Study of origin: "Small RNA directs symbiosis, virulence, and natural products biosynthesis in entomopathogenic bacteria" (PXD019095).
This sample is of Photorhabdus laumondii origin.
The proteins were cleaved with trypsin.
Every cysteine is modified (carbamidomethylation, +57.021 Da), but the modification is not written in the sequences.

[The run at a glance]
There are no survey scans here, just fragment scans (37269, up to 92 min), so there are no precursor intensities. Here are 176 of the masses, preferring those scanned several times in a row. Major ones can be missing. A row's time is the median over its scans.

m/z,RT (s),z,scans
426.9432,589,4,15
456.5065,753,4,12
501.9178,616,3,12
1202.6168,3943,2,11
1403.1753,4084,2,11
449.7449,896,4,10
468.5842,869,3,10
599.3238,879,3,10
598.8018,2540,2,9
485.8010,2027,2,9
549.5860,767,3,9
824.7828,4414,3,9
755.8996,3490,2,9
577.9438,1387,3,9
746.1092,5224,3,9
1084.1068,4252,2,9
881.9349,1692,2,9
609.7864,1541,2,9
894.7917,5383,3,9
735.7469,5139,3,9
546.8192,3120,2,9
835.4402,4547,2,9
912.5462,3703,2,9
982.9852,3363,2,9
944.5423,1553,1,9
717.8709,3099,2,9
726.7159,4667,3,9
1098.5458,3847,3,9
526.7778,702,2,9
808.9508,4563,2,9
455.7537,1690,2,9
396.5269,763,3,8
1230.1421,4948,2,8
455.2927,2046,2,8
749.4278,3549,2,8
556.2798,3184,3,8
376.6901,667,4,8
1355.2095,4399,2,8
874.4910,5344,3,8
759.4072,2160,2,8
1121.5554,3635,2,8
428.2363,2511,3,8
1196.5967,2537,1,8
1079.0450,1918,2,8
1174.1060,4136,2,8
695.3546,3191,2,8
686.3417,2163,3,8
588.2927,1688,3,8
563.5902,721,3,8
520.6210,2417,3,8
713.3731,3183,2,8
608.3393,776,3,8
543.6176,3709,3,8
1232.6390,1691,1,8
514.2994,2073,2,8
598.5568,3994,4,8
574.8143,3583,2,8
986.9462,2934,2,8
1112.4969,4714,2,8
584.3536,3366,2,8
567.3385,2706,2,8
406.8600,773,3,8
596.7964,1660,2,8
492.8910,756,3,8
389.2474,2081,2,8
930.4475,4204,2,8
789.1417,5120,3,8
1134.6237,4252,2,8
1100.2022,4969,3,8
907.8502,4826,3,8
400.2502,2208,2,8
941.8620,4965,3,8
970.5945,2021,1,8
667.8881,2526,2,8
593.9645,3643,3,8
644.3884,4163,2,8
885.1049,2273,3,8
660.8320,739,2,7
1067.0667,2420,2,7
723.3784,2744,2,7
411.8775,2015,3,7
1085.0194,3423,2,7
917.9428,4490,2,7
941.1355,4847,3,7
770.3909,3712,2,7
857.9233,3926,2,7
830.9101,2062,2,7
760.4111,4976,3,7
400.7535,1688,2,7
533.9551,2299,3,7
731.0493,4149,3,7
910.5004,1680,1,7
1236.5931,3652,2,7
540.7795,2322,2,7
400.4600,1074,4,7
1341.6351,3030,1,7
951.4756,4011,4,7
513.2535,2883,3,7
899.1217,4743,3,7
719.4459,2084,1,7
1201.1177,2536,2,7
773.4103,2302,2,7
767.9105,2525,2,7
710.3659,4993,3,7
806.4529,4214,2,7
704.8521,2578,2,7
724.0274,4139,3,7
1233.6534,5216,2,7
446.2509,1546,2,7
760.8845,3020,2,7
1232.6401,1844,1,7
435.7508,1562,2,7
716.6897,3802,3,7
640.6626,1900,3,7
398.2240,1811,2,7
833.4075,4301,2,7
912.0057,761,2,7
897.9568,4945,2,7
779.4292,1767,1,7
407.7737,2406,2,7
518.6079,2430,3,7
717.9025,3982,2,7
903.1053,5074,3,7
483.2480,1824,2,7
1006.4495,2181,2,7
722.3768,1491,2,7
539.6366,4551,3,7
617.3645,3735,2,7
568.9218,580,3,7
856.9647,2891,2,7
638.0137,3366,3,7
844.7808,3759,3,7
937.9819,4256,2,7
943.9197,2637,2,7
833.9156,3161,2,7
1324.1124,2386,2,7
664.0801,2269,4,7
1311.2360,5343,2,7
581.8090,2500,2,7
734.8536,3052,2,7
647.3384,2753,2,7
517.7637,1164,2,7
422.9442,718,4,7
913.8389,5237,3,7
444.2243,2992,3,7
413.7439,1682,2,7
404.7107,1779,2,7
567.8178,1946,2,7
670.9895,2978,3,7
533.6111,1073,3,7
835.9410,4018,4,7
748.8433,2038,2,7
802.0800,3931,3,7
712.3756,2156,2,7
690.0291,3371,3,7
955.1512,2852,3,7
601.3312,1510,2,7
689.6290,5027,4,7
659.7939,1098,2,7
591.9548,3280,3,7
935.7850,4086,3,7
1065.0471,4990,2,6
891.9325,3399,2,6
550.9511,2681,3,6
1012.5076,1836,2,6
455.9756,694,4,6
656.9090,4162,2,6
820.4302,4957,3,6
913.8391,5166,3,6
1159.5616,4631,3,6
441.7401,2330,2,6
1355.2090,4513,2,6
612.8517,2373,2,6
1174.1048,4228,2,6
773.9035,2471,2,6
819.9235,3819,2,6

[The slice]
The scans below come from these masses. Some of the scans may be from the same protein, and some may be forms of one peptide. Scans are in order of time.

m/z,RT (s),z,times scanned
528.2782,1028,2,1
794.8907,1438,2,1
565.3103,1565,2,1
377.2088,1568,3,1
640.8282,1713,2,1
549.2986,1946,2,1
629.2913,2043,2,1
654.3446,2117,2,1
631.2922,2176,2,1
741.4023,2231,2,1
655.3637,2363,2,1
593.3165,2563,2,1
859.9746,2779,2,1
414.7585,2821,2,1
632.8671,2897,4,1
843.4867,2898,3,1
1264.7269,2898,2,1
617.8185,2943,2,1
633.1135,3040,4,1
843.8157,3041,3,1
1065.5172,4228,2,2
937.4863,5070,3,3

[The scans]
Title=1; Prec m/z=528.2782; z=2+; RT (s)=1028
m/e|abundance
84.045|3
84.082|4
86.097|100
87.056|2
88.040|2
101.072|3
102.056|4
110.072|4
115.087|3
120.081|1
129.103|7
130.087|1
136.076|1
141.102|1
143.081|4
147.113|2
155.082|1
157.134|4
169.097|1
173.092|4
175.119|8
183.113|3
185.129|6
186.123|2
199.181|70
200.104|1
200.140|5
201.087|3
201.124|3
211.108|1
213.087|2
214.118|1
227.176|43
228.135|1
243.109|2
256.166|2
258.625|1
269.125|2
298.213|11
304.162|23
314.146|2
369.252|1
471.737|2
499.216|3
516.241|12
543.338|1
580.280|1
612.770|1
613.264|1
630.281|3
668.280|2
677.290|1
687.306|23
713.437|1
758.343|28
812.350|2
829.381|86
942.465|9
Assignments:
| m/z | ion |
|---|---|
| 175.119 | y_1 +R |
| 304.162 | y_2 +E |
| 516.241 | y_4 +PD |
| 630.281 | y_5 +N |
| 687.306 | y_6 +G |
| 758.343 | y_7 +A |
| 829.381 | y_8 +A |
| 942.465 | y_9 +L |
| 471.737 | y_9²⁺ |
| 227.176 | b_2 +IL |
| 298.213 | b_3 +A |
| 369.252 | b_4 +A |
| 499.216 | y_4-NH3 |
| 613.264 | y_5-NH3 |
| 812.350 | y_8-NH3 |
| 199.181 | a_2 |
| 115.087 | int. AA-CO |
| 143.081 | int. AA |
| 157.134 | int. LA-CO |
| 185.129 | int. LA |
| 200.104 | int. AAG |
| 213.087 | int. PD |
| 243.109 | int. AGN |
| 256.166 | int. LAA |
| 269.125 | int. GNP |
| 314.146 | int. AAGN |
| 84.045 | E-H2O immonium |
| 86.097 | L/I immonium |
| 87.056 | N immonium |
| 88.040 | D immonium |
| 102.056 | E immonium |
Likeliest peptide: ILAAGNPDER, 99%

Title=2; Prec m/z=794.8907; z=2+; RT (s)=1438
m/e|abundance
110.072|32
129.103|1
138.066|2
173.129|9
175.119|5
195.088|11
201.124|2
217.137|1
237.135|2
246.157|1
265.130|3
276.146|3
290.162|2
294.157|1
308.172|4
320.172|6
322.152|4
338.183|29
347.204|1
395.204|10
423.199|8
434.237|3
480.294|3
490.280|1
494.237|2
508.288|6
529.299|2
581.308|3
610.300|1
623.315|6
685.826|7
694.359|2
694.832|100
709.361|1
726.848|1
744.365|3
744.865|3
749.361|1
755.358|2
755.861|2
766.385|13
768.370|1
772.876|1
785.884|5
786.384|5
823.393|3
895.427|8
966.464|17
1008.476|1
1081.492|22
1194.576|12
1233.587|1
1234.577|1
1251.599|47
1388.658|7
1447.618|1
Assignments:
| m/z | ion |
|---|---|
| 175.119 | y_1 +R |
| 246.157 | y_2 +A |
| 347.204 | y_3 +T |
| 434.237 | y_4 +S |
| 581.308 | y_5 +F |
| 709.361 | y_6 +Q |
| 766.385 | y_7 +G |
| 895.427 | y_8 +E |
| 966.464 | y_9 +A |
| 1081.492 | y_10 +D |
| 1194.576 | y_11 +L |
| 1251.599 | y_12 +G |
| 1388.658 | y_13 +H |
| 694.832 | y_13²⁺ |
| 744.365 | y_14²⁺ +V |
| 201.124 | b_2 +TV |
| 338.183 | b_3 +H |
| 395.204 | b_4 +G |
| 508.288 | b_5 +L |
| 623.315 | b_6 +D |
| 694.359 | b_7 +A |
| 823.393 | b_8 +E |
| 1008.476 | b_10 +GQ |
| 749.361 | y_7-NH3 |
| 1233.587 | y_12-H2O |
| 1234.577 | y_12-NH3 |
| 685.826 | y_13-H2O²⁺ |
| 320.172 | b_3-H2O |
| 490.280 | b_5-H2O |
| 173.129 | a_2 |
| 480.294 | a_5 |
| 785.884 | p-H2O²⁺ |
| 786.384 | p-NH3²⁺ |
| 195.088 | int. HG |
| 237.135 | int. VH |
| 294.157 | int. VHG |
| 308.172 | int. HGL |
| 423.199 | int. HGLD |
| 110.072 | H immonium |
| 744.865 | y_14²⁺ M+1 |
Likeliest peptide: TVHGLDAEGQFSTAR, 99%

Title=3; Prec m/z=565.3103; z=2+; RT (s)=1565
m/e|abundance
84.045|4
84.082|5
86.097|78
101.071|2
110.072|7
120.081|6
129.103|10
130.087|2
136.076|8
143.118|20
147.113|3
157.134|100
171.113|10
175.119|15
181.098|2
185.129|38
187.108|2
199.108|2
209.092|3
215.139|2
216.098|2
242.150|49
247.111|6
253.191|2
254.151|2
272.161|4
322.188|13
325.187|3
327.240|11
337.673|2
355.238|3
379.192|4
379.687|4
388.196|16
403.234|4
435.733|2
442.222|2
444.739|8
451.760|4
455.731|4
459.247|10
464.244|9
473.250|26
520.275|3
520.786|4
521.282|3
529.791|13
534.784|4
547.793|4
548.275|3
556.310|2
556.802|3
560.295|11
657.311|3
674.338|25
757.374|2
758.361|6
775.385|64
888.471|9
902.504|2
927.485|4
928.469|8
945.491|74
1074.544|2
Assignments:
| m/z | ion |
|---|---|
| 175.119 | y_1 +R |
| 322.188 | y_2 +F |
| 459.247 | y_3 +H |
| 560.295 | y_4 +T |
| 674.338 | y_5 +N |
| 337.673 | y_5²⁺ |
| 775.385 | y_6 +T |
| 388.196 | y_6²⁺ |
| 888.471 | y_7 +L |
| 444.739 | y_7²⁺ |
| 945.491 | y_8 +G |
| 473.250 | y_8²⁺ |
| 529.791 | y_9²⁺ +L |
| 185.129 | b_2 +AL |
| 242.150 | b_3 +G |
| 355.238 | b_4 +L |
| 442.222 | y_3-NH3 |
| 657.311 | y_5-NH3 |
| 757.374 | y_6-H2O |
| 758.361 | y_6-NH3 |
| 379.192 | y_6-H2O²⁺ |
| 379.687 | y_6-NH3²⁺ |
| 435.733 | y_7-H2O²⁺ |
| 927.485 | y_8-H2O |
| 928.469 | y_8-NH3 |
| 464.244 | y_8-H2O²⁺ |
| 520.786 | y_9-H2O²⁺ |
| 521.282 | y_9-NH3²⁺ |
| 157.134 | a_2 |
| 327.240 | a_4 |
| 556.310 | p-H2O²⁺ |
| 556.802 | p-NH3²⁺ |
| 143.118 | int. LG-CO |
| 171.113 | int. LG |
| 215.139 | int. LT |
| 216.098 | int. TN |
| 254.151 | int. GLT-H2O |
| 272.161 | int. GLT |
| 86.097 | L/I immonium |
| 110.072 | H immonium |
| 120.081 | F immonium |
Likeliest peptide: ALGLTNTHFR, 99%

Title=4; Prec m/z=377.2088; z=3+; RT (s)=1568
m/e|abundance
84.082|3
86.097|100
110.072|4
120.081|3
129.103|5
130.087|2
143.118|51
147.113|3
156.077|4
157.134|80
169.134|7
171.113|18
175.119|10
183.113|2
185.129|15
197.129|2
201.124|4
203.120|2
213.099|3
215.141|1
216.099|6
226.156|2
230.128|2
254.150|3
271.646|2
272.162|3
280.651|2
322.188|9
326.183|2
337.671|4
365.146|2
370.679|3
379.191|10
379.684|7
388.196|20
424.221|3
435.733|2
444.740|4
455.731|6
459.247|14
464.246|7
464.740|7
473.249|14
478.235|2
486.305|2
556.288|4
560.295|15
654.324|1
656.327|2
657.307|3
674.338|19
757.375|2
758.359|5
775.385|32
The same neutral mass as scan 3, in a different charge state and at about the same time. Shared peaks include that scan's y_3, y_4, y_5, y_5²⁺, y_6, y_6²⁺, y_7²⁺ and y_8²⁺.
Assignments:
| m/z | ion |
|---|---|
| 175.119 | y_1 +R |
| 322.188 | y_2 +F |
| 459.247 | y_3 +H |
| 230.128 | y_3²⁺ |
| 560.295 | y_4 +T |
| 280.651 | y_4²⁺ |
| 674.338 | y_5 +N |
| 337.671 | y_5²⁺ |
| 775.385 | y_6 +T |
| 388.196 | y_6²⁺ |
| 444.740 | y_7²⁺ +L |
| 473.249 | y_8²⁺ +G |
| 185.129 | b_2 +AL |
| 271.646 | y_4-H2O²⁺ |
| 656.327 | y_5-H2O |
| 657.307 | y_5-NH3 |
| 757.375 | y_6-H2O |
| 758.359 | y_6-NH3 |
| 379.191 | y_6-H2O²⁺ |
| 379.684 | y_6-NH3²⁺ |
| 435.733 | y_7-H2O²⁺ |
| 464.246 | y_8-H2O²⁺ |
| 464.740 | y_8-NH3²⁺ |
| 157.134 | a_2 |
| 143.118 | int. LG-CO |
| 171.113 | int. LG |
| 197.129 | int. LT-H2O |
| 215.141 | int. LT |
| 216.099 | int. TN |
| 254.150 | int. GLT-H2O |
| 272.162 | int. GLT |
| 86.097 | L/I immonium |
| 110.072 | H immonium |
| 120.081 | F immonium |
Likeliest peptide: ALGLTNTHFR, 99%

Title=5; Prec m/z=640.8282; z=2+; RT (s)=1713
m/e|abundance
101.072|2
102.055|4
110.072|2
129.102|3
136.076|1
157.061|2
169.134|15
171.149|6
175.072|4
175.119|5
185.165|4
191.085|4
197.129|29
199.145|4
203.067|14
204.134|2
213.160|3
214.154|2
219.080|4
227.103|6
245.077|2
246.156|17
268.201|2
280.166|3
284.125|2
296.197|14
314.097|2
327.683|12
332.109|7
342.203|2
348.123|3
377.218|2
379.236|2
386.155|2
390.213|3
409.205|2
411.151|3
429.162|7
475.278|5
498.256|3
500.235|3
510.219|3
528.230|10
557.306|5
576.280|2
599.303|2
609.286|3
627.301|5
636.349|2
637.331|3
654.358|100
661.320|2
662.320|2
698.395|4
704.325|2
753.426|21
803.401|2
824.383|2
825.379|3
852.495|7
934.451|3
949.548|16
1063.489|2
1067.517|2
Assignments:
| m/z | ion |
|---|---|
| 175.119 | y_1 +R |
| 246.156 | y_2 +A |
| 557.306 | y_5 +PVD |
| 654.358 | y_6 +P |
| 327.683 | y_6²⁺ |
| 753.426 | y_7 +V |
| 377.218 | y_7²⁺ |
| 852.495 | y_8 +V |
| 949.548 | y_9 +P |
| 475.278 | y_9²⁺ |
| 203.067 | b_2 +SD |
| 332.109 | b_3 +E |
| 429.162 | b_4 +P |
| 528.230 | b_5 +V |
| 627.301 | b_6 +V |
| 636.349 | y_6-H2O |
| 637.331 | y_6-NH3 |
| 314.097 | b_3-H2O |
| 411.151 | b_4-H2O |
| 510.219 | b_5-H2O |
| 609.286 | b_6-H2O |
| 803.401 | b_8-H2O |
| 175.072 | a_2 |
| 500.235 | a_5 |
| 599.303 | a_6 |
| 169.134 | int. PV-CO |
| 171.149 | int. VV-CO |
| 197.129 | int. PV |
| 199.145 | int. VV |
| 227.103 | int. EP |
| 245.077 | int. DE |
| 296.197 | int. PVV |
| 409.205 | int. PPVD |
| 102.055 | E immonium |
Likeliest peptide: SDEPVVPPVDAR, 99%

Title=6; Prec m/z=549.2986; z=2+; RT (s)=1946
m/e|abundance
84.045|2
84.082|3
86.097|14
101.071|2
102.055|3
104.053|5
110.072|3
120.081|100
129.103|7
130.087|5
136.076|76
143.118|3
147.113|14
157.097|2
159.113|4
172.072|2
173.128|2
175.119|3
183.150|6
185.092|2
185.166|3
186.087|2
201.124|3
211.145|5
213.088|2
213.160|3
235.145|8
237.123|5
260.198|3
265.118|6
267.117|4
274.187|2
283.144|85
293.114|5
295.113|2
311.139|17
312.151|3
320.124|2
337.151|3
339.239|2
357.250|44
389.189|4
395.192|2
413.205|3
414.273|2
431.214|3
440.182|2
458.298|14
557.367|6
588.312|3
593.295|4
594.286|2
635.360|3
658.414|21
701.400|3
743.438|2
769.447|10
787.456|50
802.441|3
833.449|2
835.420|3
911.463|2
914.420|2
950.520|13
Assignments:
| m/z | ion |
|---|---|
| 147.113 | y_1 +K |
| 260.198 | y_2 +I |
| 357.250 | y_3 +P |
| 458.298 | y_4 +T |
| 557.367 | y_5 +V |
| 658.414 | y_6 +T |
| 787.456 | y_7 +E |
| 950.520 | y_8 +Y |
| 311.139 | b_2 +FY |
| 440.182 | b_3 +E |
| 129.103 | y_1-H2O |
| 130.087 | y_1-NH3 |
| 339.239 | y_3-H2O |
| 769.447 | y_7-H2O |
| 283.144 | a_2 |
| 173.128 | int. TV-CO |
| 183.150 | int. PI-CO |
| 201.124 | int. TV |
| 211.145 | int. PI |
| 265.118 | int. YE-CO |
| 293.114 | int. YE |
| 431.214 | int. ETVT |
| 84.045 | E-H2O immonium |
| 84.082 | K-NH3 immonium |
| 86.097 | L/I immonium |
| 102.055 | E immonium |
| 120.081 | F immonium |
| 136.076 | Y immonium |
Likeliest peptide: FYETVTPIK, 99%

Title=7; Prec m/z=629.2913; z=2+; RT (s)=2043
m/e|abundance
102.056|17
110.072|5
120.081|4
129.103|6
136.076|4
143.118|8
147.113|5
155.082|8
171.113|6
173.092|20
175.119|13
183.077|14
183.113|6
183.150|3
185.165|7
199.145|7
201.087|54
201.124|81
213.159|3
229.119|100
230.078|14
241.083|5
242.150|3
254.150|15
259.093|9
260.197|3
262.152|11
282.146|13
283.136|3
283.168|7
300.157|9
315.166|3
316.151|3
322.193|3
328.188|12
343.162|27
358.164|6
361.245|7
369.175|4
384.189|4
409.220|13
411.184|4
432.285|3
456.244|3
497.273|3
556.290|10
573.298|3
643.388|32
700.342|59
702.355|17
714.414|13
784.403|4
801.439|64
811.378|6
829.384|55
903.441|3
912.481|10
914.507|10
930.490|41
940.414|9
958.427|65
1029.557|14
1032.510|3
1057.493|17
Assignments:
| m/z | ion |
|---|---|
| 175.119 | y_1 +R |
| 262.152 | y_2 +S |
| 409.220 | y_3 +F |
| 556.290 | y_4 +F |
| 700.342 | y_6 +GS |
| 829.384 | y_7 +E |
| 958.427 | y_8 +E |
| 1057.493 | y_9 +V |
| 201.087 | b_2 +EA |
| 300.157 | b_3 +V |
| 811.378 | y_7-H2O |
| 940.414 | y_8-H2O |
| 183.077 | b_2-H2O |
| 282.146 | b_3-H2O |
| 411.184 | b_4-H2O |
| 102.056 | a_1 |
| 173.092 | a_2 |
| 358.164 | int. VEE |
| 120.081 | F immonium |
Likeliest peptide: EAVEEGSFFSR, 99%
Looks chimeric with: DLVESAPNATLK (2+, m/z 629.34): y_1 147.113, b_2 229.119, y_2 260.197, b_3 328.188, y_3 361.245, y_4 432.285, y_7 714.414, y_8 801.439, y_9 930.490, y_10 1029.557

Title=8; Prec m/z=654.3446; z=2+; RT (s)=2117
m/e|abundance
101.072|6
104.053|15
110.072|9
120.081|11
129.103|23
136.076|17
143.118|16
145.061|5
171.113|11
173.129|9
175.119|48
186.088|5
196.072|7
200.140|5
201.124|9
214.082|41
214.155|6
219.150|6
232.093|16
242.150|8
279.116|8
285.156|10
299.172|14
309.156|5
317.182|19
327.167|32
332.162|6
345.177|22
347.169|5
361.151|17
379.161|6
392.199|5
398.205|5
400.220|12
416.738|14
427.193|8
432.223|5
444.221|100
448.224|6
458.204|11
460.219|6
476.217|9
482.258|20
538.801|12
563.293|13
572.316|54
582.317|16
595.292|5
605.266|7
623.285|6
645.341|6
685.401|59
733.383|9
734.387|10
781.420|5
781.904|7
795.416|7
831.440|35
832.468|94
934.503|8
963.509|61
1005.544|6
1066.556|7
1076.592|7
Assignments:
| m/z | ion |
|---|---|
| 175.119 | y_1 +R |
| 347.169 | y_3 +GD |
| 444.221 | y_4 +P |
| 572.316 | y_5 +K |
| 685.401 | y_6 +L |
| 832.468 | y_7 +F |
| 416.738 | y_7²⁺ |
| 963.509 | y_8 +M |
| 482.258 | y_8²⁺ |
| 1076.592 | y_9 +L |
| 538.801 | y_9²⁺ |
| 582.317 | y_10²⁺ +S |
| 145.061 | b_2 +GS |
| 232.093 | b_3 +S |
| 345.177 | b_4 +L |
| 476.217 | b_5 +M |
| 623.285 | b_6 +F |
| 427.193 | y_4-NH3 |
| 214.082 | b_3-H2O |
| 327.167 | b_4-H2O |
| 458.204 | b_5-H2O |
| 317.182 | a_4 |
| 448.224 | a_5 |
| 595.292 | a_6 |
| 645.341 | p-H2O²⁺ |
| 173.129 | int. SL-CO |
| 201.124 | int. SL |
| 279.116 | int. MF |
| 332.162 | int. SLM |
| 392.199 | int. LMF |
| 398.205 | int. KPGD |
| 104.053 | M immonium |
| 120.081 | F immonium |
Likeliest peptide: GSSLMFLKPGDR, 99%

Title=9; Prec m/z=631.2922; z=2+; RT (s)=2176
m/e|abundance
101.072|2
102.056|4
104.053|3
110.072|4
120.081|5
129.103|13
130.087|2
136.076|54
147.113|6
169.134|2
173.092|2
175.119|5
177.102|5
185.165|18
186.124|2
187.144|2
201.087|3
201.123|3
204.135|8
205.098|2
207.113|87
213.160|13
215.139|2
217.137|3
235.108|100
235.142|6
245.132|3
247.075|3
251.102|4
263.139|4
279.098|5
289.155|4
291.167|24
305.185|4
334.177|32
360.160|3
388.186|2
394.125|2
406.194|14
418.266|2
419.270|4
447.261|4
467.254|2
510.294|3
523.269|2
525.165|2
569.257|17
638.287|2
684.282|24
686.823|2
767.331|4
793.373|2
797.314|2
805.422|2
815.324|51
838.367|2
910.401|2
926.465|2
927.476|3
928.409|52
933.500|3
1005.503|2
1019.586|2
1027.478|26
Assignments:
| m/z | ion |
|---|---|
| 147.113 | y_1 +K |
| 204.135 | y_2 +G |
| 291.167 | y_3 +S |
| 406.194 | y_4 +D |
| 569.257 | y_5 +Y |
| 684.282 | y_6 +D |
| 815.324 | y_7 +M |
| 928.409 | y_8 +L |
| 1027.478 | y_9 +V |
| 235.108 | b_2 +AY |
| 334.177 | b_3 +V |
| 447.261 | b_4 +L |
| 129.103 | y_1-H2O |
| 130.087 | y_1-NH3 |
| 186.124 | y_2-H2O |
| 388.186 | y_4-H2O |
| 797.314 | y_7-H2O |
| 910.401 | y_8-H2O |
| 207.113 | a_2 |
| 419.270 | a_4 |
| 185.165 | int. VL-CO |
| 213.160 | int. VL |
| 217.137 | int. LM-CO |
| 235.142 | int. YV-CO |
| 245.132 | int. LM |
| 247.075 | int. MD |
| 251.102 | int. DY-CO |
| 263.139 | int. YV |
| 279.098 | int. DY |
| 360.160 | int. LMD |
| 394.125 | int. DYD |
| 525.165 | int. MDYD |
| 104.053 | M immonium |
| 136.076 | Y immonium |
Likeliest peptide: AYVLMDYDSGK, 99%

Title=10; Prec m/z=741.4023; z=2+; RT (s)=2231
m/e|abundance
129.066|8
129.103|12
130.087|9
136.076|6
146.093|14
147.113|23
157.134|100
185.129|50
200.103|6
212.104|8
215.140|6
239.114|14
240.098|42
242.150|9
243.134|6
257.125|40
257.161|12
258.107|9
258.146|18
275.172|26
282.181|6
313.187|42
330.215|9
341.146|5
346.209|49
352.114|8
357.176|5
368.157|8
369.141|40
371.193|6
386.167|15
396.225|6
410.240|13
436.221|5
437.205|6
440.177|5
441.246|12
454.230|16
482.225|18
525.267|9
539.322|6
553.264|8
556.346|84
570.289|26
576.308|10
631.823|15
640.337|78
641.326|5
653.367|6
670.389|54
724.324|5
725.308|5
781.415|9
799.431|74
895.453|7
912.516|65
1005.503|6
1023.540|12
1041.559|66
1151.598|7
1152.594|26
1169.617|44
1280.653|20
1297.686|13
Assignments:
| m/z | ion |
|---|---|
| 147.113 | y_1 +K |
| 275.172 | y_2 +Q |
| 346.209 | y_3 +A |
| 556.346 | y_5 +PL |
| 670.389 | y_6 +N |
| 799.431 | y_7 +E |
| 912.516 | y_8 +I |
| 1041.559 | y_9 +E |
| 1169.617 | y_10 +Q |
| 1297.686 | y_11 +Q |
| 185.129 | b_2 +AI |
| 313.187 | b_3 +Q |
| 441.246 | b_4 +Q |
| 570.289 | b_5 +E |
| 129.103 | y_1-H2O |
| 130.087 | y_1-NH3 |
| 257.161 | y_2-H2O |
| 258.146 | y_2-NH3 |
| 539.322 | y_5-NH3 |
| 653.367 | y_6-NH3 |
| 781.415 | y_7-H2O |
| 1151.598 | y_10-H2O |
| 1152.594 | y_10-NH3 |
| 576.308 | y_10-H2O²⁺ |
| 1280.653 | y_11-NH3 |
| 640.337 | y_11-H2O²⁺ |
| 553.264 | b_5-NH3 |
| 1005.503 | b_9-H2O |
| 157.134 | a_2 |
| 200.103 | int. AQ |
| 212.104 | int. NP |
| 215.140 | int. EI-CO |
| 240.098 | int. QE-H2O |
| 242.150 | int. IQ |
| 243.134 | int. EI |
| 257.125 | int. QQ |
| 258.107 | int. QE |
| 282.181 | int. PLA |
| 341.146 | int. ENP |
| 357.176 | int. IEN |
| 368.157 | int. QQE-H2O |
| 371.193 | int. QEI |
| 386.167 | int. QQE |
| 396.225 | int. NPLA |
| 410.240 | int. PLAQ |
| 454.230 | int. IENP |
Likeliest peptide: AIQQEIENPLAQK, 99%

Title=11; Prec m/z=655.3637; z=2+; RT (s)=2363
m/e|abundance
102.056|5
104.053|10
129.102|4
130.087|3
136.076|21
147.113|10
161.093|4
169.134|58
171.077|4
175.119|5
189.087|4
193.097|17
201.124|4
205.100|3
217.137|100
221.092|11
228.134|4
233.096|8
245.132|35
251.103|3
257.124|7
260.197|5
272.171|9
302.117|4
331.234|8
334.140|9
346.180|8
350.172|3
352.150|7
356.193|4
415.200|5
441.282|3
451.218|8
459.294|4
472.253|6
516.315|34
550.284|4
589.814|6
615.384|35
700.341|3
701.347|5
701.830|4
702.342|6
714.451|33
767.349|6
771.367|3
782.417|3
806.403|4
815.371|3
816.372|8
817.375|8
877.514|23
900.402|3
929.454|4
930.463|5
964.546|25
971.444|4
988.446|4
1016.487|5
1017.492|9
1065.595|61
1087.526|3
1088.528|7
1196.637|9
Assignments:
| m/z | ion |
|---|---|
| 147.113 | y_1 +K |
| 260.197 | y_2 +I |
| 331.234 | y_3 +A |
| 459.294 | y_4 +Q |
| 516.315 | y_5 +G |
| 615.384 | y_6 +V |
| 714.451 | y_7 +V |
| 877.514 | y_8 +Y |
| 964.546 | y_9 +S |
| 1065.595 | y_10 +T |
| 1196.637 | y_11 +M |
| 245.132 | b_2 +IM |
| 346.180 | b_3 +T |
| 129.102 | y_1-H2O |
| 130.087 | y_1-NH3 |
| 441.282 | y_4-H2O |
| 589.814 | y_11-H2O²⁺ |
| 415.200 | b_4-H2O |
| 217.137 | a_2 |
| 161.093 | int. TS-CO |
| 171.077 | int. TS-H2O |
| 189.087 | int. TS |
| 205.100 | int. MT-CO |
| 233.096 | int. MT |
| 251.103 | int. SY |
| 257.124 | int. GQA |
| 334.140 | int. TSY-H2O |
| 350.172 | int. SYV |
| 352.150 | int. TSY |
| 356.193 | int. VGQA |
| 451.218 | int. TSYV |
| 104.053 | M immonium |
| 136.076 | Y immonium |
Likeliest peptide: IMTSYVVGQAIK, 99%

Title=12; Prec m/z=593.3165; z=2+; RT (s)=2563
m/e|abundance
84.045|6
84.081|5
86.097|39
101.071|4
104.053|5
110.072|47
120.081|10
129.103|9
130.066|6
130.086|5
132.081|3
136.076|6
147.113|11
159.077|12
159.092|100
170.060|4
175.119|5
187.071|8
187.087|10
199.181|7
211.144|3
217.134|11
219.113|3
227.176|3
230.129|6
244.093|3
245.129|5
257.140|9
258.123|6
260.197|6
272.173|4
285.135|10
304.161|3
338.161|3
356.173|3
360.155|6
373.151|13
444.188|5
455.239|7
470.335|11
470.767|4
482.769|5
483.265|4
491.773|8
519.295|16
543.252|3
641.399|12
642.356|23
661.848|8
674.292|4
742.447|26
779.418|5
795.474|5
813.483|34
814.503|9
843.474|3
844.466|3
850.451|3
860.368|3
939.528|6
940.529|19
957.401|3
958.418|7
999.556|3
Assignments:
| m/z | ion |
|---|---|
| 147.113 | y_1 +K |
| 260.197 | y_2 +L |
| 470.335 | y_4 +PI |
| 641.399 | y_6 +GN |
| 742.447 | y_7 +T |
| 813.483 | y_8 +A |
| 999.556 | y_9 +W |
| 187.071 | b_2 +DA |
| 373.151 | b_3 +W |
| 444.188 | b_4 +A |
| 129.103 | y_1-H2O |
| 130.086 | y_1-NH3 |
| 795.474 | y_8-H2O |
| 491.773 | y_9-NH3²⁺ |
| 159.077 | a_2 |
| 199.181 | int. IL-CO |
| 211.144 | int. PI |
| 227.176 | int. IL |
| 230.129 | int. AW-CO |
| 258.123 | int. AW |
| 84.081 | K-NH3 immonium |
| 86.097 | L/I immonium |
| 159.092 | W immonium |
Likeliest peptide: DAWATGNPILK, 99%

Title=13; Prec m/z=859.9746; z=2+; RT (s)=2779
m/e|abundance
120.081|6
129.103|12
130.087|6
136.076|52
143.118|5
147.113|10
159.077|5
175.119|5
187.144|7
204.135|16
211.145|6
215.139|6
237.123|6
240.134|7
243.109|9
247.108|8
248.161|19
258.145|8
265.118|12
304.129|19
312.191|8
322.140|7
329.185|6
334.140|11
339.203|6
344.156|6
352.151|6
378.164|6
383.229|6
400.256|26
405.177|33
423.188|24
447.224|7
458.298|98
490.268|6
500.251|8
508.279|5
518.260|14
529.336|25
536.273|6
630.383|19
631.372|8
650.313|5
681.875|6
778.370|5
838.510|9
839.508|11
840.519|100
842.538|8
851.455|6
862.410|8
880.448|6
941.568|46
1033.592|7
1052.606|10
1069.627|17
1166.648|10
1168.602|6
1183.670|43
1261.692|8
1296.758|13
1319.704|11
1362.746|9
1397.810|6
Assignments:
| m/z | ion |
|---|---|
| 147.113 | y_1 +K |
| 248.161 | y_2 +T |
| 458.298 | y_4 +PL |
| 529.336 | y_5 +A |
| 630.383 | y_6 +T |
| 840.519 | y_8 +PL |
| 941.568 | y_9 +T |
| 1069.627 | y_10 +Q |
| 1183.670 | y_11 +N |
| 1296.758 | y_12 +L |
| 1397.810 | y_13 +T |
| 159.077 | b_2 +AS |
| 322.140 | b_3 +Y |
| 423.188 | b_4 +T |
| 536.273 | b_5 +L |
| 650.313 | b_6 +N |
| 778.370 | b_7 +Q |
| 129.103 | y_1-H2O |
| 130.087 | y_1-NH3 |
| 1052.606 | y_10-NH3 |
| 1166.648 | y_11-NH3 |
| 304.129 | b_3-H2O |
| 405.177 | b_4-H2O |
| 518.260 | b_5-H2O |
| 508.279 | a_5 |
| 851.455 | p-NH3²⁺ |
| 187.144 | int. TL-CO |
| 211.145 | int. PL |
| 215.139 | int. TL |
| 237.123 | int. YT-CO |
| 243.109 | int. NQ |
| 247.108 | int. YT-H2O |
| 265.118 | int. YT |
| 312.191 | int. TPL |
| 329.185 | int. TLN |
| 334.140 | int. SYT-H2O |
| 344.156 | int. NQT |
| 352.151 | int. SYT |
| 383.229 | int. PLTA |
| 136.076 | Y immonium |
Likeliest peptide: ASYTLNQTPLTAPLTK, 99%

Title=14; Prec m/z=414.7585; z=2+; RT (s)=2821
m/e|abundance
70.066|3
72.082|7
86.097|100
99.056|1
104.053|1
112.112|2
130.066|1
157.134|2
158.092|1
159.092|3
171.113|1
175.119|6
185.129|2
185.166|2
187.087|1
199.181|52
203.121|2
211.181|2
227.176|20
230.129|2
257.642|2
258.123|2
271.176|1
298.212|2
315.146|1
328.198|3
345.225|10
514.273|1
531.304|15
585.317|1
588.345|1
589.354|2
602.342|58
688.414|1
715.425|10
Assignments:
| m/z | ion |
|---|---|
| 175.119 | y_1 +R |
| 345.225 | y_3 +GL |
| 531.304 | y_4 +W |
| 602.342 | y_5 +A |
| 715.425 | y_6 +L |
| 227.176 | b_2 +LL |
| 298.212 | b_3 +A |
| 158.092 | y_1-NH3 |
| 271.176 | y_2-NH3 |
| 328.198 | y_3-NH3 |
| 514.273 | y_4-NH3 |
| 257.642 | y_4-NH3²⁺ |
| 585.317 | y_5-NH3 |
| 199.181 | a_2 |
| 157.134 | int. LA-CO |
| 171.113 | int. GL |
| 185.129 | int. LA |
| 230.129 | int. AW-CO |
| 258.123 | int. AW |
| 315.146 | int. AWG |
| 86.097 | L/I immonium |
| 159.092 | W immonium |
Likeliest peptide: LLAWGLR, 99%

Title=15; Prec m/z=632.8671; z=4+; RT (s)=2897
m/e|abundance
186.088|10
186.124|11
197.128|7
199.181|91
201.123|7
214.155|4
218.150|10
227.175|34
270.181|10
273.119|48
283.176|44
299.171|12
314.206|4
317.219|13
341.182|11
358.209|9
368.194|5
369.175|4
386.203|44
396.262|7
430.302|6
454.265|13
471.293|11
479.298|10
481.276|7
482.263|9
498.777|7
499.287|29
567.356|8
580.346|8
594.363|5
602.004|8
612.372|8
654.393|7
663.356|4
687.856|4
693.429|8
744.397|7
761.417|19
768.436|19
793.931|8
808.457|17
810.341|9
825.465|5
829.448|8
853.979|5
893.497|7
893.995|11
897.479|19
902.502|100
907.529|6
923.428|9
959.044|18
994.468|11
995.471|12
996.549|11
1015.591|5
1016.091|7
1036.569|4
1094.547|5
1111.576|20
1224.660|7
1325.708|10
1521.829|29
Assignments:
| m/z | ion |
|---|---|
| 218.150 | y_2 +AK |
| 317.219 | y_3 +V |
| 430.302 | y_4 +I |
| 567.356 | y_5 +H |
| 654.393 | y_6 +S |
| 768.436 | y_7 +N |
| 897.479 | y_8 +E |
| 996.549 | y_9 +V |
| 498.777 | y_9²⁺ |
| 1111.576 | y_10 +D |
| 1224.660 | y_11 +L |
| 1325.708 | y_12 +T |
| 663.356 | y_12²⁺ |
| 1521.829 | y_14 +PV |
| 761.417 | y_14²⁺ |
| 825.465 | y_15²⁺ +K |
| 853.979 | y_16²⁺ +G |
| 902.502 | y_17²⁺ +P |
| 602.004 | y_17³⁺ |
| 959.044 | y_18²⁺ +L |
| 1015.591 | y_19²⁺ +L |
| 227.175 | b_2 +IL |
| 314.206 | b_3 +S |
| 499.287 | b_5 +GQ |
| 612.372 | b_6 +L |
| 201.123 | y_2-NH3 |
| 1094.547 | y_10-NH3 |
| 893.497 | y_17-H2O²⁺ |
| 893.995 | y_17-NH3²⁺ |
| 481.276 | b_5-H2O |
| 482.263 | b_5-NH3 |
| 594.363 | b_6-H2O |
| 199.181 | a_2 |
| 471.293 | a_5 |
| 186.088 | int. GQ |
| 186.124 | int. GK |
| 197.128 | int. PV |
| 273.119 | int. SGQ |
| 283.176 | int. PGK |
| 299.171 | int. GQL |
| 386.203 | int. LSGQ |
| 396.262 | int. LPGK |
| 479.298 | int. PGKPV |
| 580.346 | int. PGKPVT |
| 1016.091 | y_19²⁺ M+1 |
Likeliest peptide: ILSGQLLPGKPVTLDVENSHIVAK, 99%

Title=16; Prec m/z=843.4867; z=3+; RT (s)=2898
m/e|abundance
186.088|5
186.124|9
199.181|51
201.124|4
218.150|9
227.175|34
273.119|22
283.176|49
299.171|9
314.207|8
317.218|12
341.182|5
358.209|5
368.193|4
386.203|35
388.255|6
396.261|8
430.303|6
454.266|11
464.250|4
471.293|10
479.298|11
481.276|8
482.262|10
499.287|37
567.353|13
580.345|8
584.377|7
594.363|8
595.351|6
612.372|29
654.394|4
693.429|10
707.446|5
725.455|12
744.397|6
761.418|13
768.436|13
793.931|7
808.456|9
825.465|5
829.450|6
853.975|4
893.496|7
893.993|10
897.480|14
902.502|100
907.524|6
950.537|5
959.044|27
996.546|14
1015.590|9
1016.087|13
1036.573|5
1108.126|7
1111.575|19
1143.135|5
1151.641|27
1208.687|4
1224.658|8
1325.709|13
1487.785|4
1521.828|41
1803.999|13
Same neutral mass as scan 15, at another charge and at about the same time. Recurring here: that scan's y_12, y_14, y_14²⁺, y_15²⁺, y_16²⁺, y_17²⁺, y_18²⁺ and y_19²⁺.
Assignments:
| m/z | ion |
|---|---|
| 218.150 | y_2 +AK |
| 317.218 | y_3 +V |
| 430.303 | y_4 +I |
| 654.394 | y_6 +SH |
| 768.436 | y_7 +N |
| 897.480 | y_8 +E |
| 996.546 | y_9 +V |
| 1111.575 | y_10 +D |
| 1224.658 | y_11 +L |
| 1325.709 | y_12 +T |
| 1521.828 | y_14 +PV |
| 761.418 | y_14²⁺ |
| 825.465 | y_15²⁺ +K |
| 853.975 | y_16²⁺ +G |
| 1803.999 | y_17 +P |
| 902.502 | y_17²⁺ |
| 959.044 | y_18²⁺ +L |
| 1015.590 | y_19²⁺ +L |
| 1108.126 | y_21²⁺ +GQ |
| 1151.641 | y_22²⁺ +S |
| 227.175 | b_2 +IL |
| 314.207 | b_3 +S |
| 499.287 | b_5 +GQ |
| 612.372 | b_6 +L |
| 725.455 | b_7 +L |
| 201.124 | y_2-NH3 |
| 893.496 | y_17-H2O²⁺ |
| 893.993 | y_17-NH3²⁺ |
| 950.537 | y_18-NH3²⁺ |
| 1143.135 | y_22-NH3²⁺ |
| 481.276 | b_5-H2O |
| 482.262 | b_5-NH3 |
| 594.363 | b_6-H2O |
| 595.351 | b_6-NH3 |
| 707.446 | b_7-H2O |
| 199.181 | a_2 |
| 471.293 | a_5 |
| 584.377 | a_6 |
| 186.088 | int. GQ |
| 186.124 | int. GK |
| 273.119 | int. SGQ |
| 283.176 | int. PGK |
| 299.171 | int. GQL |
| 386.203 | int. LSGQ |
| 396.261 | int. LPGK |
| 479.298 | int. PGKPV |
| 580.345 | int. PGKPVT |
| 1016.087 | y_19²⁺ M+1 |
Likeliest peptide: ILSGQLLPGKPVTLDVENSHIVAK, 99%

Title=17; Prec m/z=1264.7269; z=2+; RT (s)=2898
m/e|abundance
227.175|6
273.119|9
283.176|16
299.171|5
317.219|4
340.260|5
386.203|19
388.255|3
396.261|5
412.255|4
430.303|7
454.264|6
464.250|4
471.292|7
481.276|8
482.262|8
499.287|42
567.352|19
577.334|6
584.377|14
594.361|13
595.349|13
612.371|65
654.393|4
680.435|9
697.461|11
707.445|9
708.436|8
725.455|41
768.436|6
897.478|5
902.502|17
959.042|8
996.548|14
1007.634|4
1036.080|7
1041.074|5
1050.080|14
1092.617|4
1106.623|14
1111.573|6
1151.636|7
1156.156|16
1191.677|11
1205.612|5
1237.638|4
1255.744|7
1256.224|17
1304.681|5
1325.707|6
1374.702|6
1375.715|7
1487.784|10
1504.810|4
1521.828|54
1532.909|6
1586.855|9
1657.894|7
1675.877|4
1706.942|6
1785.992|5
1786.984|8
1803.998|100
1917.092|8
The same neutral mass as scan 15, at another charge and at about the same time. Shared peaks include scan 15's y_7, y_8, y_9, y_10, y_12, y_14, y_17²⁺ and y_18²⁺.
Assignments:
| m/z | ion |
|---|---|
| 317.219 | y_3 +VAK |
| 430.303 | y_4 +I |
| 654.393 | y_6 +SH |
| 768.436 | y_7 +N |
| 897.478 | y_8 +E |
| 996.548 | y_9 +V |
| 1111.573 | y_10 +D |
| 1325.707 | y_12 +TL |
| 1521.828 | y_14 +PV |
| 1706.942 | y_16 +GK |
| 1803.998 | y_17 +P |
| 902.502 | y_17²⁺ |
| 1917.092 | y_18 +L |
| 959.042 | y_18²⁺ |
| 1151.636 | y_22²⁺ |
| 227.175 | b_2 +IL |
| 499.287 | b_5 +SGQ |
| 612.371 | b_6 +L |
| 725.455 | b_7 +L |
| 1007.634 | b_10 +PGK |
| 1532.909 | b_15 |
| 1050.080 | b_20²⁺ |
| 1106.623 | b_21²⁺ +I |
| 1156.156 | b_22²⁺ +V |
| 1191.677 | b_23²⁺ +A |
| 1504.810 | y_14-NH3 |
| 1785.992 | y_17-H2O |
| 1786.984 | y_17-NH3 |
| 481.276 | b_5-H2O |
| 482.262 | b_5-NH3 |
| 594.361 | b_6-H2O |
| 595.349 | b_6-NH3 |
| 707.445 | b_7-H2O |
| 708.436 | b_7-NH3 |
| 1041.074 | b_20-H2O²⁺ |
| 471.292 | a_5 |
| 584.377 | a_6 |
| 697.461 | a_7 |
| 1256.224 | p-NH3²⁺ |
| 273.119 | int. SGQ |
| 283.176 | int. PGK |
| 299.171 | int. GQL |
| 386.203 | int. LSGQ |
| 396.261 | int. LPGK |
| 412.255 | int. GQLL |
Likeliest peptide: ILSGQLLPGKPVTLDVENSHIVAK, 99%

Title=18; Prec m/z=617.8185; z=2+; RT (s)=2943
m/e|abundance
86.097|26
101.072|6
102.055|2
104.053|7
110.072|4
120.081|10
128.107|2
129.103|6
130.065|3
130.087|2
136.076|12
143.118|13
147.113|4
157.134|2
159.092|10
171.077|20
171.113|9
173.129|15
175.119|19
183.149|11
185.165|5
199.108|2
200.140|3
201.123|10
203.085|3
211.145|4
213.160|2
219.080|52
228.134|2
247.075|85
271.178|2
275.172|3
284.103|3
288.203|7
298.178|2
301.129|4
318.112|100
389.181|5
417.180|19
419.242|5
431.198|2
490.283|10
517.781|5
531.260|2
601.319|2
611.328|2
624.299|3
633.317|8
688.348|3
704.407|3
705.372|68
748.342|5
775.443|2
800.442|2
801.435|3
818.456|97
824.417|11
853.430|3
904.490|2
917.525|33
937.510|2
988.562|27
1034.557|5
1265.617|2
Assignments:
| m/z | ion |
|---|---|
| 175.119 | y_1 +R |
| 288.203 | y_2 +I |
| 419.242 | y_3 +M |
| 490.283 | y_4 +A |
| 705.372 | y_6 +SQ |
| 818.456 | y_7 +L |
| 917.525 | y_8 +V |
| 988.562 | y_9 +A |
| 247.075 | b_2 +DM |
| 318.112 | b_3 +A |
| 417.180 | b_4 +V |
| 271.178 | y_2-NH3 |
| 601.319 | y_5-NH3 |
| 688.348 | y_6-NH3 |
| 800.442 | y_7-H2O |
| 801.435 | y_7-NH3 |
| 219.080 | a_2 |
| 389.181 | a_4 |
| 143.118 | int. AV-CO |
| 171.113 | int. AV |
| 173.129 | int. LS-CO |
| 185.165 | int. VL-CO |
| 201.123 | int. LS |
| 203.085 | int. MA |
| 213.160 | int. VL |
| 86.097 | L/I immonium |
| 101.072 | Q immonium |
| 104.053 | M immonium |
Likeliest peptide: DMAVLSQAMIR, 99%

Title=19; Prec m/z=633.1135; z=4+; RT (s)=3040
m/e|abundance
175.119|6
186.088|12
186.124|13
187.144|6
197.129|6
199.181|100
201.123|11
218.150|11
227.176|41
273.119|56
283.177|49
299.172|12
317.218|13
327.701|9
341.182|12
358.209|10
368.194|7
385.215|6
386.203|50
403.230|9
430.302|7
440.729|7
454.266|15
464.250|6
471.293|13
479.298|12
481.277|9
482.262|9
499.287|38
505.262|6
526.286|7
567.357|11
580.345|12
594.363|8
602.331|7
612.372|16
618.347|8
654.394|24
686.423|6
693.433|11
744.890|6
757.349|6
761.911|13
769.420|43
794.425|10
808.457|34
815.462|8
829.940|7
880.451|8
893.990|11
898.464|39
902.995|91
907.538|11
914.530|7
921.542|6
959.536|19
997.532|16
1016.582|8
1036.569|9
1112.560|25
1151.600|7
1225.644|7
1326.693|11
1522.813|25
Compared with scan 15, this peptide measures about 0.99 Da heavier. Recurring here: that scan's b_2, b_5, b_6, y_2, y_3, y_4, y_5 and y_6. Moved by the same mass: scan 15's y_7 to 769.420, y_8 to 898.464, y_9 to 997.532, y_10 to 1112.560, y_11 to 1225.644.
Assignments:
| m/z | ion |
|---|---|
| 218.150 | y_2 +AK |
| 317.218 | y_3 +V |
| 430.302 | y_4 +I |
| 567.357 | y_5 +H |
| 654.394 | y_6 +S |
| 327.701 | y_6²⁺ |
| 769.420 | y_7 +N[+0.9840] |
| 385.215 | y_7²⁺ |
| 898.464 | y_8 +E |
| 997.532 | y_9 +V |
| 1112.560 | y_10 +D |
| 1225.644 | y_11 +L |
| 1326.693 | y_12 +T |
| 1522.813 | y_14 +PV |
| 761.911 | y_14²⁺ |
| 902.995 | y_17²⁺ +PGK |
| 602.331 | y_17³⁺ |
| 959.536 | y_18²⁺ +L |
| 227.176 | b_2 +IL |
| 499.287 | b_5 +SGQ |
| 612.372 | b_6 +L |
| 201.123 | y_2-NH3 |
| 880.451 | y_8-H2O |
| 440.729 | y_8-H2O²⁺ |
| 893.990 | y_17-H2O²⁺ |
| 481.277 | b_5-H2O |
| 482.262 | b_5-NH3 |
| 594.363 | b_6-H2O |
| 199.181 | a_2 |
| 471.293 | a_5 |
| 186.088 | int. GQ |
| 186.124 | int. GK |
| 197.129 | int. PV |
| 273.119 | int. SGQ |
| 283.177 | int. PGK |
| 299.172 | int. GQL |
| 386.203 | int. LSGQ |
| 479.298 | int. PGKPV |
| 526.286 | int. PVTLD |
| 580.345 | int. PGKPVT |
Likeliest peptide: ILSGQLLPGKPVTLDVEN[+0.9840]SHIVAK, 99%

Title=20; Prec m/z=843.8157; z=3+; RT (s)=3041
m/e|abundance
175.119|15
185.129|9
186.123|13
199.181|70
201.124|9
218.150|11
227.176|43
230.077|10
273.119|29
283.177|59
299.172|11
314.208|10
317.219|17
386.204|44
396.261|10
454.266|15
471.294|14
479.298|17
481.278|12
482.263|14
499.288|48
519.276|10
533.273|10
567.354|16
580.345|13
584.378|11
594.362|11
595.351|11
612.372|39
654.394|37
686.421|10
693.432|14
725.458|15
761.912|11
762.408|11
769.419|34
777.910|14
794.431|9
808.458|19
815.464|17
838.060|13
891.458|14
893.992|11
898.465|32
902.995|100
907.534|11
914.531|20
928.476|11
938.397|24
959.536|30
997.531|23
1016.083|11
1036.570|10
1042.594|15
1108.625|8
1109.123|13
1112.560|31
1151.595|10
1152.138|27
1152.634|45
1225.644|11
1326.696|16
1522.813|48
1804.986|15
Same neutral mass as scan 19, at another charge and at about the same time. Shared peaks include that scan's y_9, y_10, y_11, y_12, y_14, y_14²⁺, y_17²⁺ and y_18²⁺.
Assignments:
| m/z | ion |
|---|---|
| 218.150 | y_2 +AK |
| 317.219 | y_3 +V |
| 654.394 | y_6 +SHI |
| 769.419 | y_7 +N[+0.9840] |
| 898.465 | y_8 +E |
| 997.531 | y_9 +V |
| 1112.560 | y_10 +D |
| 1225.644 | y_11 +L |
| 1326.696 | y_12 +T |
| 1522.813 | y_14 +PV |
| 761.912 | y_14²⁺ |
| 1804.986 | y_17 +PGK |
| 902.995 | y_17²⁺ |
| 959.536 | y_18²⁺ +L |
| 1016.083 | y_19²⁺ +L |
| 1108.625 | y_21²⁺ +GQ |
| 1152.138 | y_22²⁺ +S |
| 227.176 | b_2 +IL |
| 314.208 | b_3 +S |
| 499.288 | b_5 +GQ |
| 612.372 | b_6 +L |
| 725.458 | b_7 +L |
| 201.124 | y_2-NH3 |
| 893.992 | y_17-H2O²⁺ |
| 481.278 | b_5-H2O |
| 482.263 | b_5-NH3 |
| 594.362 | b_6-H2O |
| 595.351 | b_6-NH3 |
| 199.181 | a_2 |
| 471.294 | a_5 |
| 584.378 | a_6 |
| 186.123 | int. GK |
| 273.119 | int. SGQ |
| 283.177 | int. PGK |
| 299.172 | int. GQL |
| 386.204 | int. LSGQ |
| 396.261 | int. LPGK |
| 479.298 | int. PGKPV |
| 580.345 | int. PGKPVT |
| 762.408 | y_14²⁺ M+1 |
| 1109.123 | y_21²⁺ M+1 |
| 1152.634 | y_22²⁺ M+1 |
Likeliest peptide: ILSGQLLPGKPVTLDVEN[+0.9840]SHIVAK, 99%

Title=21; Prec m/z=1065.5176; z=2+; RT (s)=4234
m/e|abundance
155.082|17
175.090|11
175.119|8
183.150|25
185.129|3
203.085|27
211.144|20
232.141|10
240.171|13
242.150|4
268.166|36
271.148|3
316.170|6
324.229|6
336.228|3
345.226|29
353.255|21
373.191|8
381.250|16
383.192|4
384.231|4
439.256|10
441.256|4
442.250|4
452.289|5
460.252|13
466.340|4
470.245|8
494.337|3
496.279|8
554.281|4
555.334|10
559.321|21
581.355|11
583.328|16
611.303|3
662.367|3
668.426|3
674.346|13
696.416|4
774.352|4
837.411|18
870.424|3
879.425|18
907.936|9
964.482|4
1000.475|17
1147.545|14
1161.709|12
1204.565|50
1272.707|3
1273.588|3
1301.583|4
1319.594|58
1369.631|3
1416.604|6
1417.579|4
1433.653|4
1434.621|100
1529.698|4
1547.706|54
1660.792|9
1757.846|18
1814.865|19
Assignments: none
Likeliest peptide: unidentified
A peptide near this m/z would explain some peaks: MAIGPIIDNGFYYDVDLGR (2+, m/z 1065.03): y_1 175.119, b_2 203.085, y_2 232.141, b_3 316.170, y_3 345.226, b_4 373.191, y_4 460.252, b_5 470.245, y_5 559.321, b_6 583.328, y_6 674.346, b_7 696.416, y_7 837.411, y_8 1000.475, y_9 1147.545, y_10 1204.565

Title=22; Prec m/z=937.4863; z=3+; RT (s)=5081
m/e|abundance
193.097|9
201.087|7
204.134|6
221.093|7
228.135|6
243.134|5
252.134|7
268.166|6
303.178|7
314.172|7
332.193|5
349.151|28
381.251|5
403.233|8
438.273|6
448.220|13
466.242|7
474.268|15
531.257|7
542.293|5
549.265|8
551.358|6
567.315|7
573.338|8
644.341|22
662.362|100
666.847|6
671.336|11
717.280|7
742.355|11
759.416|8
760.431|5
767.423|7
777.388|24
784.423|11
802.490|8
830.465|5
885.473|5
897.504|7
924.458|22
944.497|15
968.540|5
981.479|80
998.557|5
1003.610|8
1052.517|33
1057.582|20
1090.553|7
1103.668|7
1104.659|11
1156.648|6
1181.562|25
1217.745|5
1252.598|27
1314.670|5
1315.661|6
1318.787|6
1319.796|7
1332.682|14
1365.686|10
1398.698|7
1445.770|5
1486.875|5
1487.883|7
Assignments:
| m/z | ion |
|---|---|
| 303.178 | y_3 +GAR |
| 466.242 | y_4 +Y |
| 777.388 | y_7 +DPV |
| 924.458 | y_8 +F |
| 981.479 | y_9 +G |
| 1052.517 | y_10 +A |
| 1181.562 | y_11 +E |
| 1252.598 | y_12 +A |
| 1365.686 | y_13 +L |
| 221.093 | b_2 +GY |
| 349.151 | b_3 +Q |
| 448.220 | b_4 +V |
| 549.265 | b_5 +T |
| 1090.553 | b_10 |
| 1332.682 | b_12 +LE |
| 1445.770 | b_13 +I |
| 531.257 | b_5-H2O |
| 644.341 | b_6-H2O |
| 1314.670 | b_12-H2O |
| 1315.661 | b_12-NH3 |
| 193.097 | a_2 |
| 201.087 | int. AE |
| 228.135 | int. QV |
| 243.134 | int. LE |
| 314.172 | int. ALE |
Likeliest peptide: GYQVTITQQALEILAEAGFDPVYGAR, 99%

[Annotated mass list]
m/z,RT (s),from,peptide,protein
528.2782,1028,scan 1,ILAAGNPDER,serine-type D-Ala-D-Ala carboxypeptidase (A0A6L9JI25)
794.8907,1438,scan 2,TVHGLDAEGQFSTAR,serine-type D-Ala-D-Ala carboxypeptidase (A0A6L9JI25)
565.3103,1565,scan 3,ALGLTNTHFR,serine-type D-Ala-D-Ala carboxypeptidase (A0A6L9JI25)
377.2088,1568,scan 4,ALGLTNTHFR,serine-type D-Ala-D-Ala carboxypeptidase (A0A6L9JI25)
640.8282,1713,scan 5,SDEPVVPPVDAR,serine-type D-Ala-D-Ala carboxypeptidase (A0A6L9JI25)
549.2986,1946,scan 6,FYETVTPIK,serine-type D-Ala-D-Ala carboxypeptidase (A0A6L9JI25)
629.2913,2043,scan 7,EAVEEGSFFSR,serine-type D-Ala-D-Ala carboxypeptidase (A0A6L9JI25)
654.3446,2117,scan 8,GSSLMFLKPGDR,serine-type D-Ala-D-Ala carboxypeptidase (A0A6L9JI25)
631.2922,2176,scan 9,AYVLMDYDSGK,serine-type D-Ala-D-Ala carboxypeptidase (A0A6L9JI25)
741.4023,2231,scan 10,AIQQEIENPLAQK,clpB
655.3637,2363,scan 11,IMTSYVVGQAIK,serine-type D-Ala-D-Ala carboxypeptidase (A0A6L9JI25)
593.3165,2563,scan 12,DAWATGNPILK,serine-type D-Ala-D-Ala carboxypeptidase (A0A6L9JI25)
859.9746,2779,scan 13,ASYTLNQTPLTAPLTK,serine-type D-Ala-D-Ala carboxypeptidase (A0A6L9JI25)
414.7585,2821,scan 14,LLAWGLR,serine-type D-Ala-D-Ala carboxypeptidase (A0A6L9JI25)
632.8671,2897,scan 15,ILSGQLLPGKPVTLDVENSHIVAK,clpB
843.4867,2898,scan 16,ILSGQLLPGKPVTLDVENSHIVAK,clpB
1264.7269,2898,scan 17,ILSGQLLPGKPVTLDVENSHIVAK,clpB
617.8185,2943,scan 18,DMAVLSQAMIR,serine-type D-Ala-D-Ala carboxypeptidase (A0A6L9JI25)
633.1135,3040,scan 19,ILSGQLLPGKPVTLDVEN[+0.9840]SHIVAK,clpB
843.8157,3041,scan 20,ILSGQLLPGKPVTLDVEN[+0.9840]SHIVAK,clpB
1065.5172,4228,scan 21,unlabelled,-
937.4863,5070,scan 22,GYQVTITQQALEILAEAGFDPVYGAR,clpB

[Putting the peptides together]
- Scans 1, 2, 3, 4, 5, 6, 7, 8, 9, 11, 12, 13, 14 and 18: 13 peptides of serine-type D-Ala-D-Ala carboxypeptidase (GPY51_00530, A0A6L9JI25). These scans cover residues 29-61, 70-81, 96-118, 161-196, 277-292, 332-347 and 372-382 of its 400 residues.
- Scans 10, 15, 16, 17, 19, 20 and 22: 3 peptides of Chaperone protein ClpB (clpB, Q7N788). These scans cover residues 790-815 and 820-856 of its 857 residues.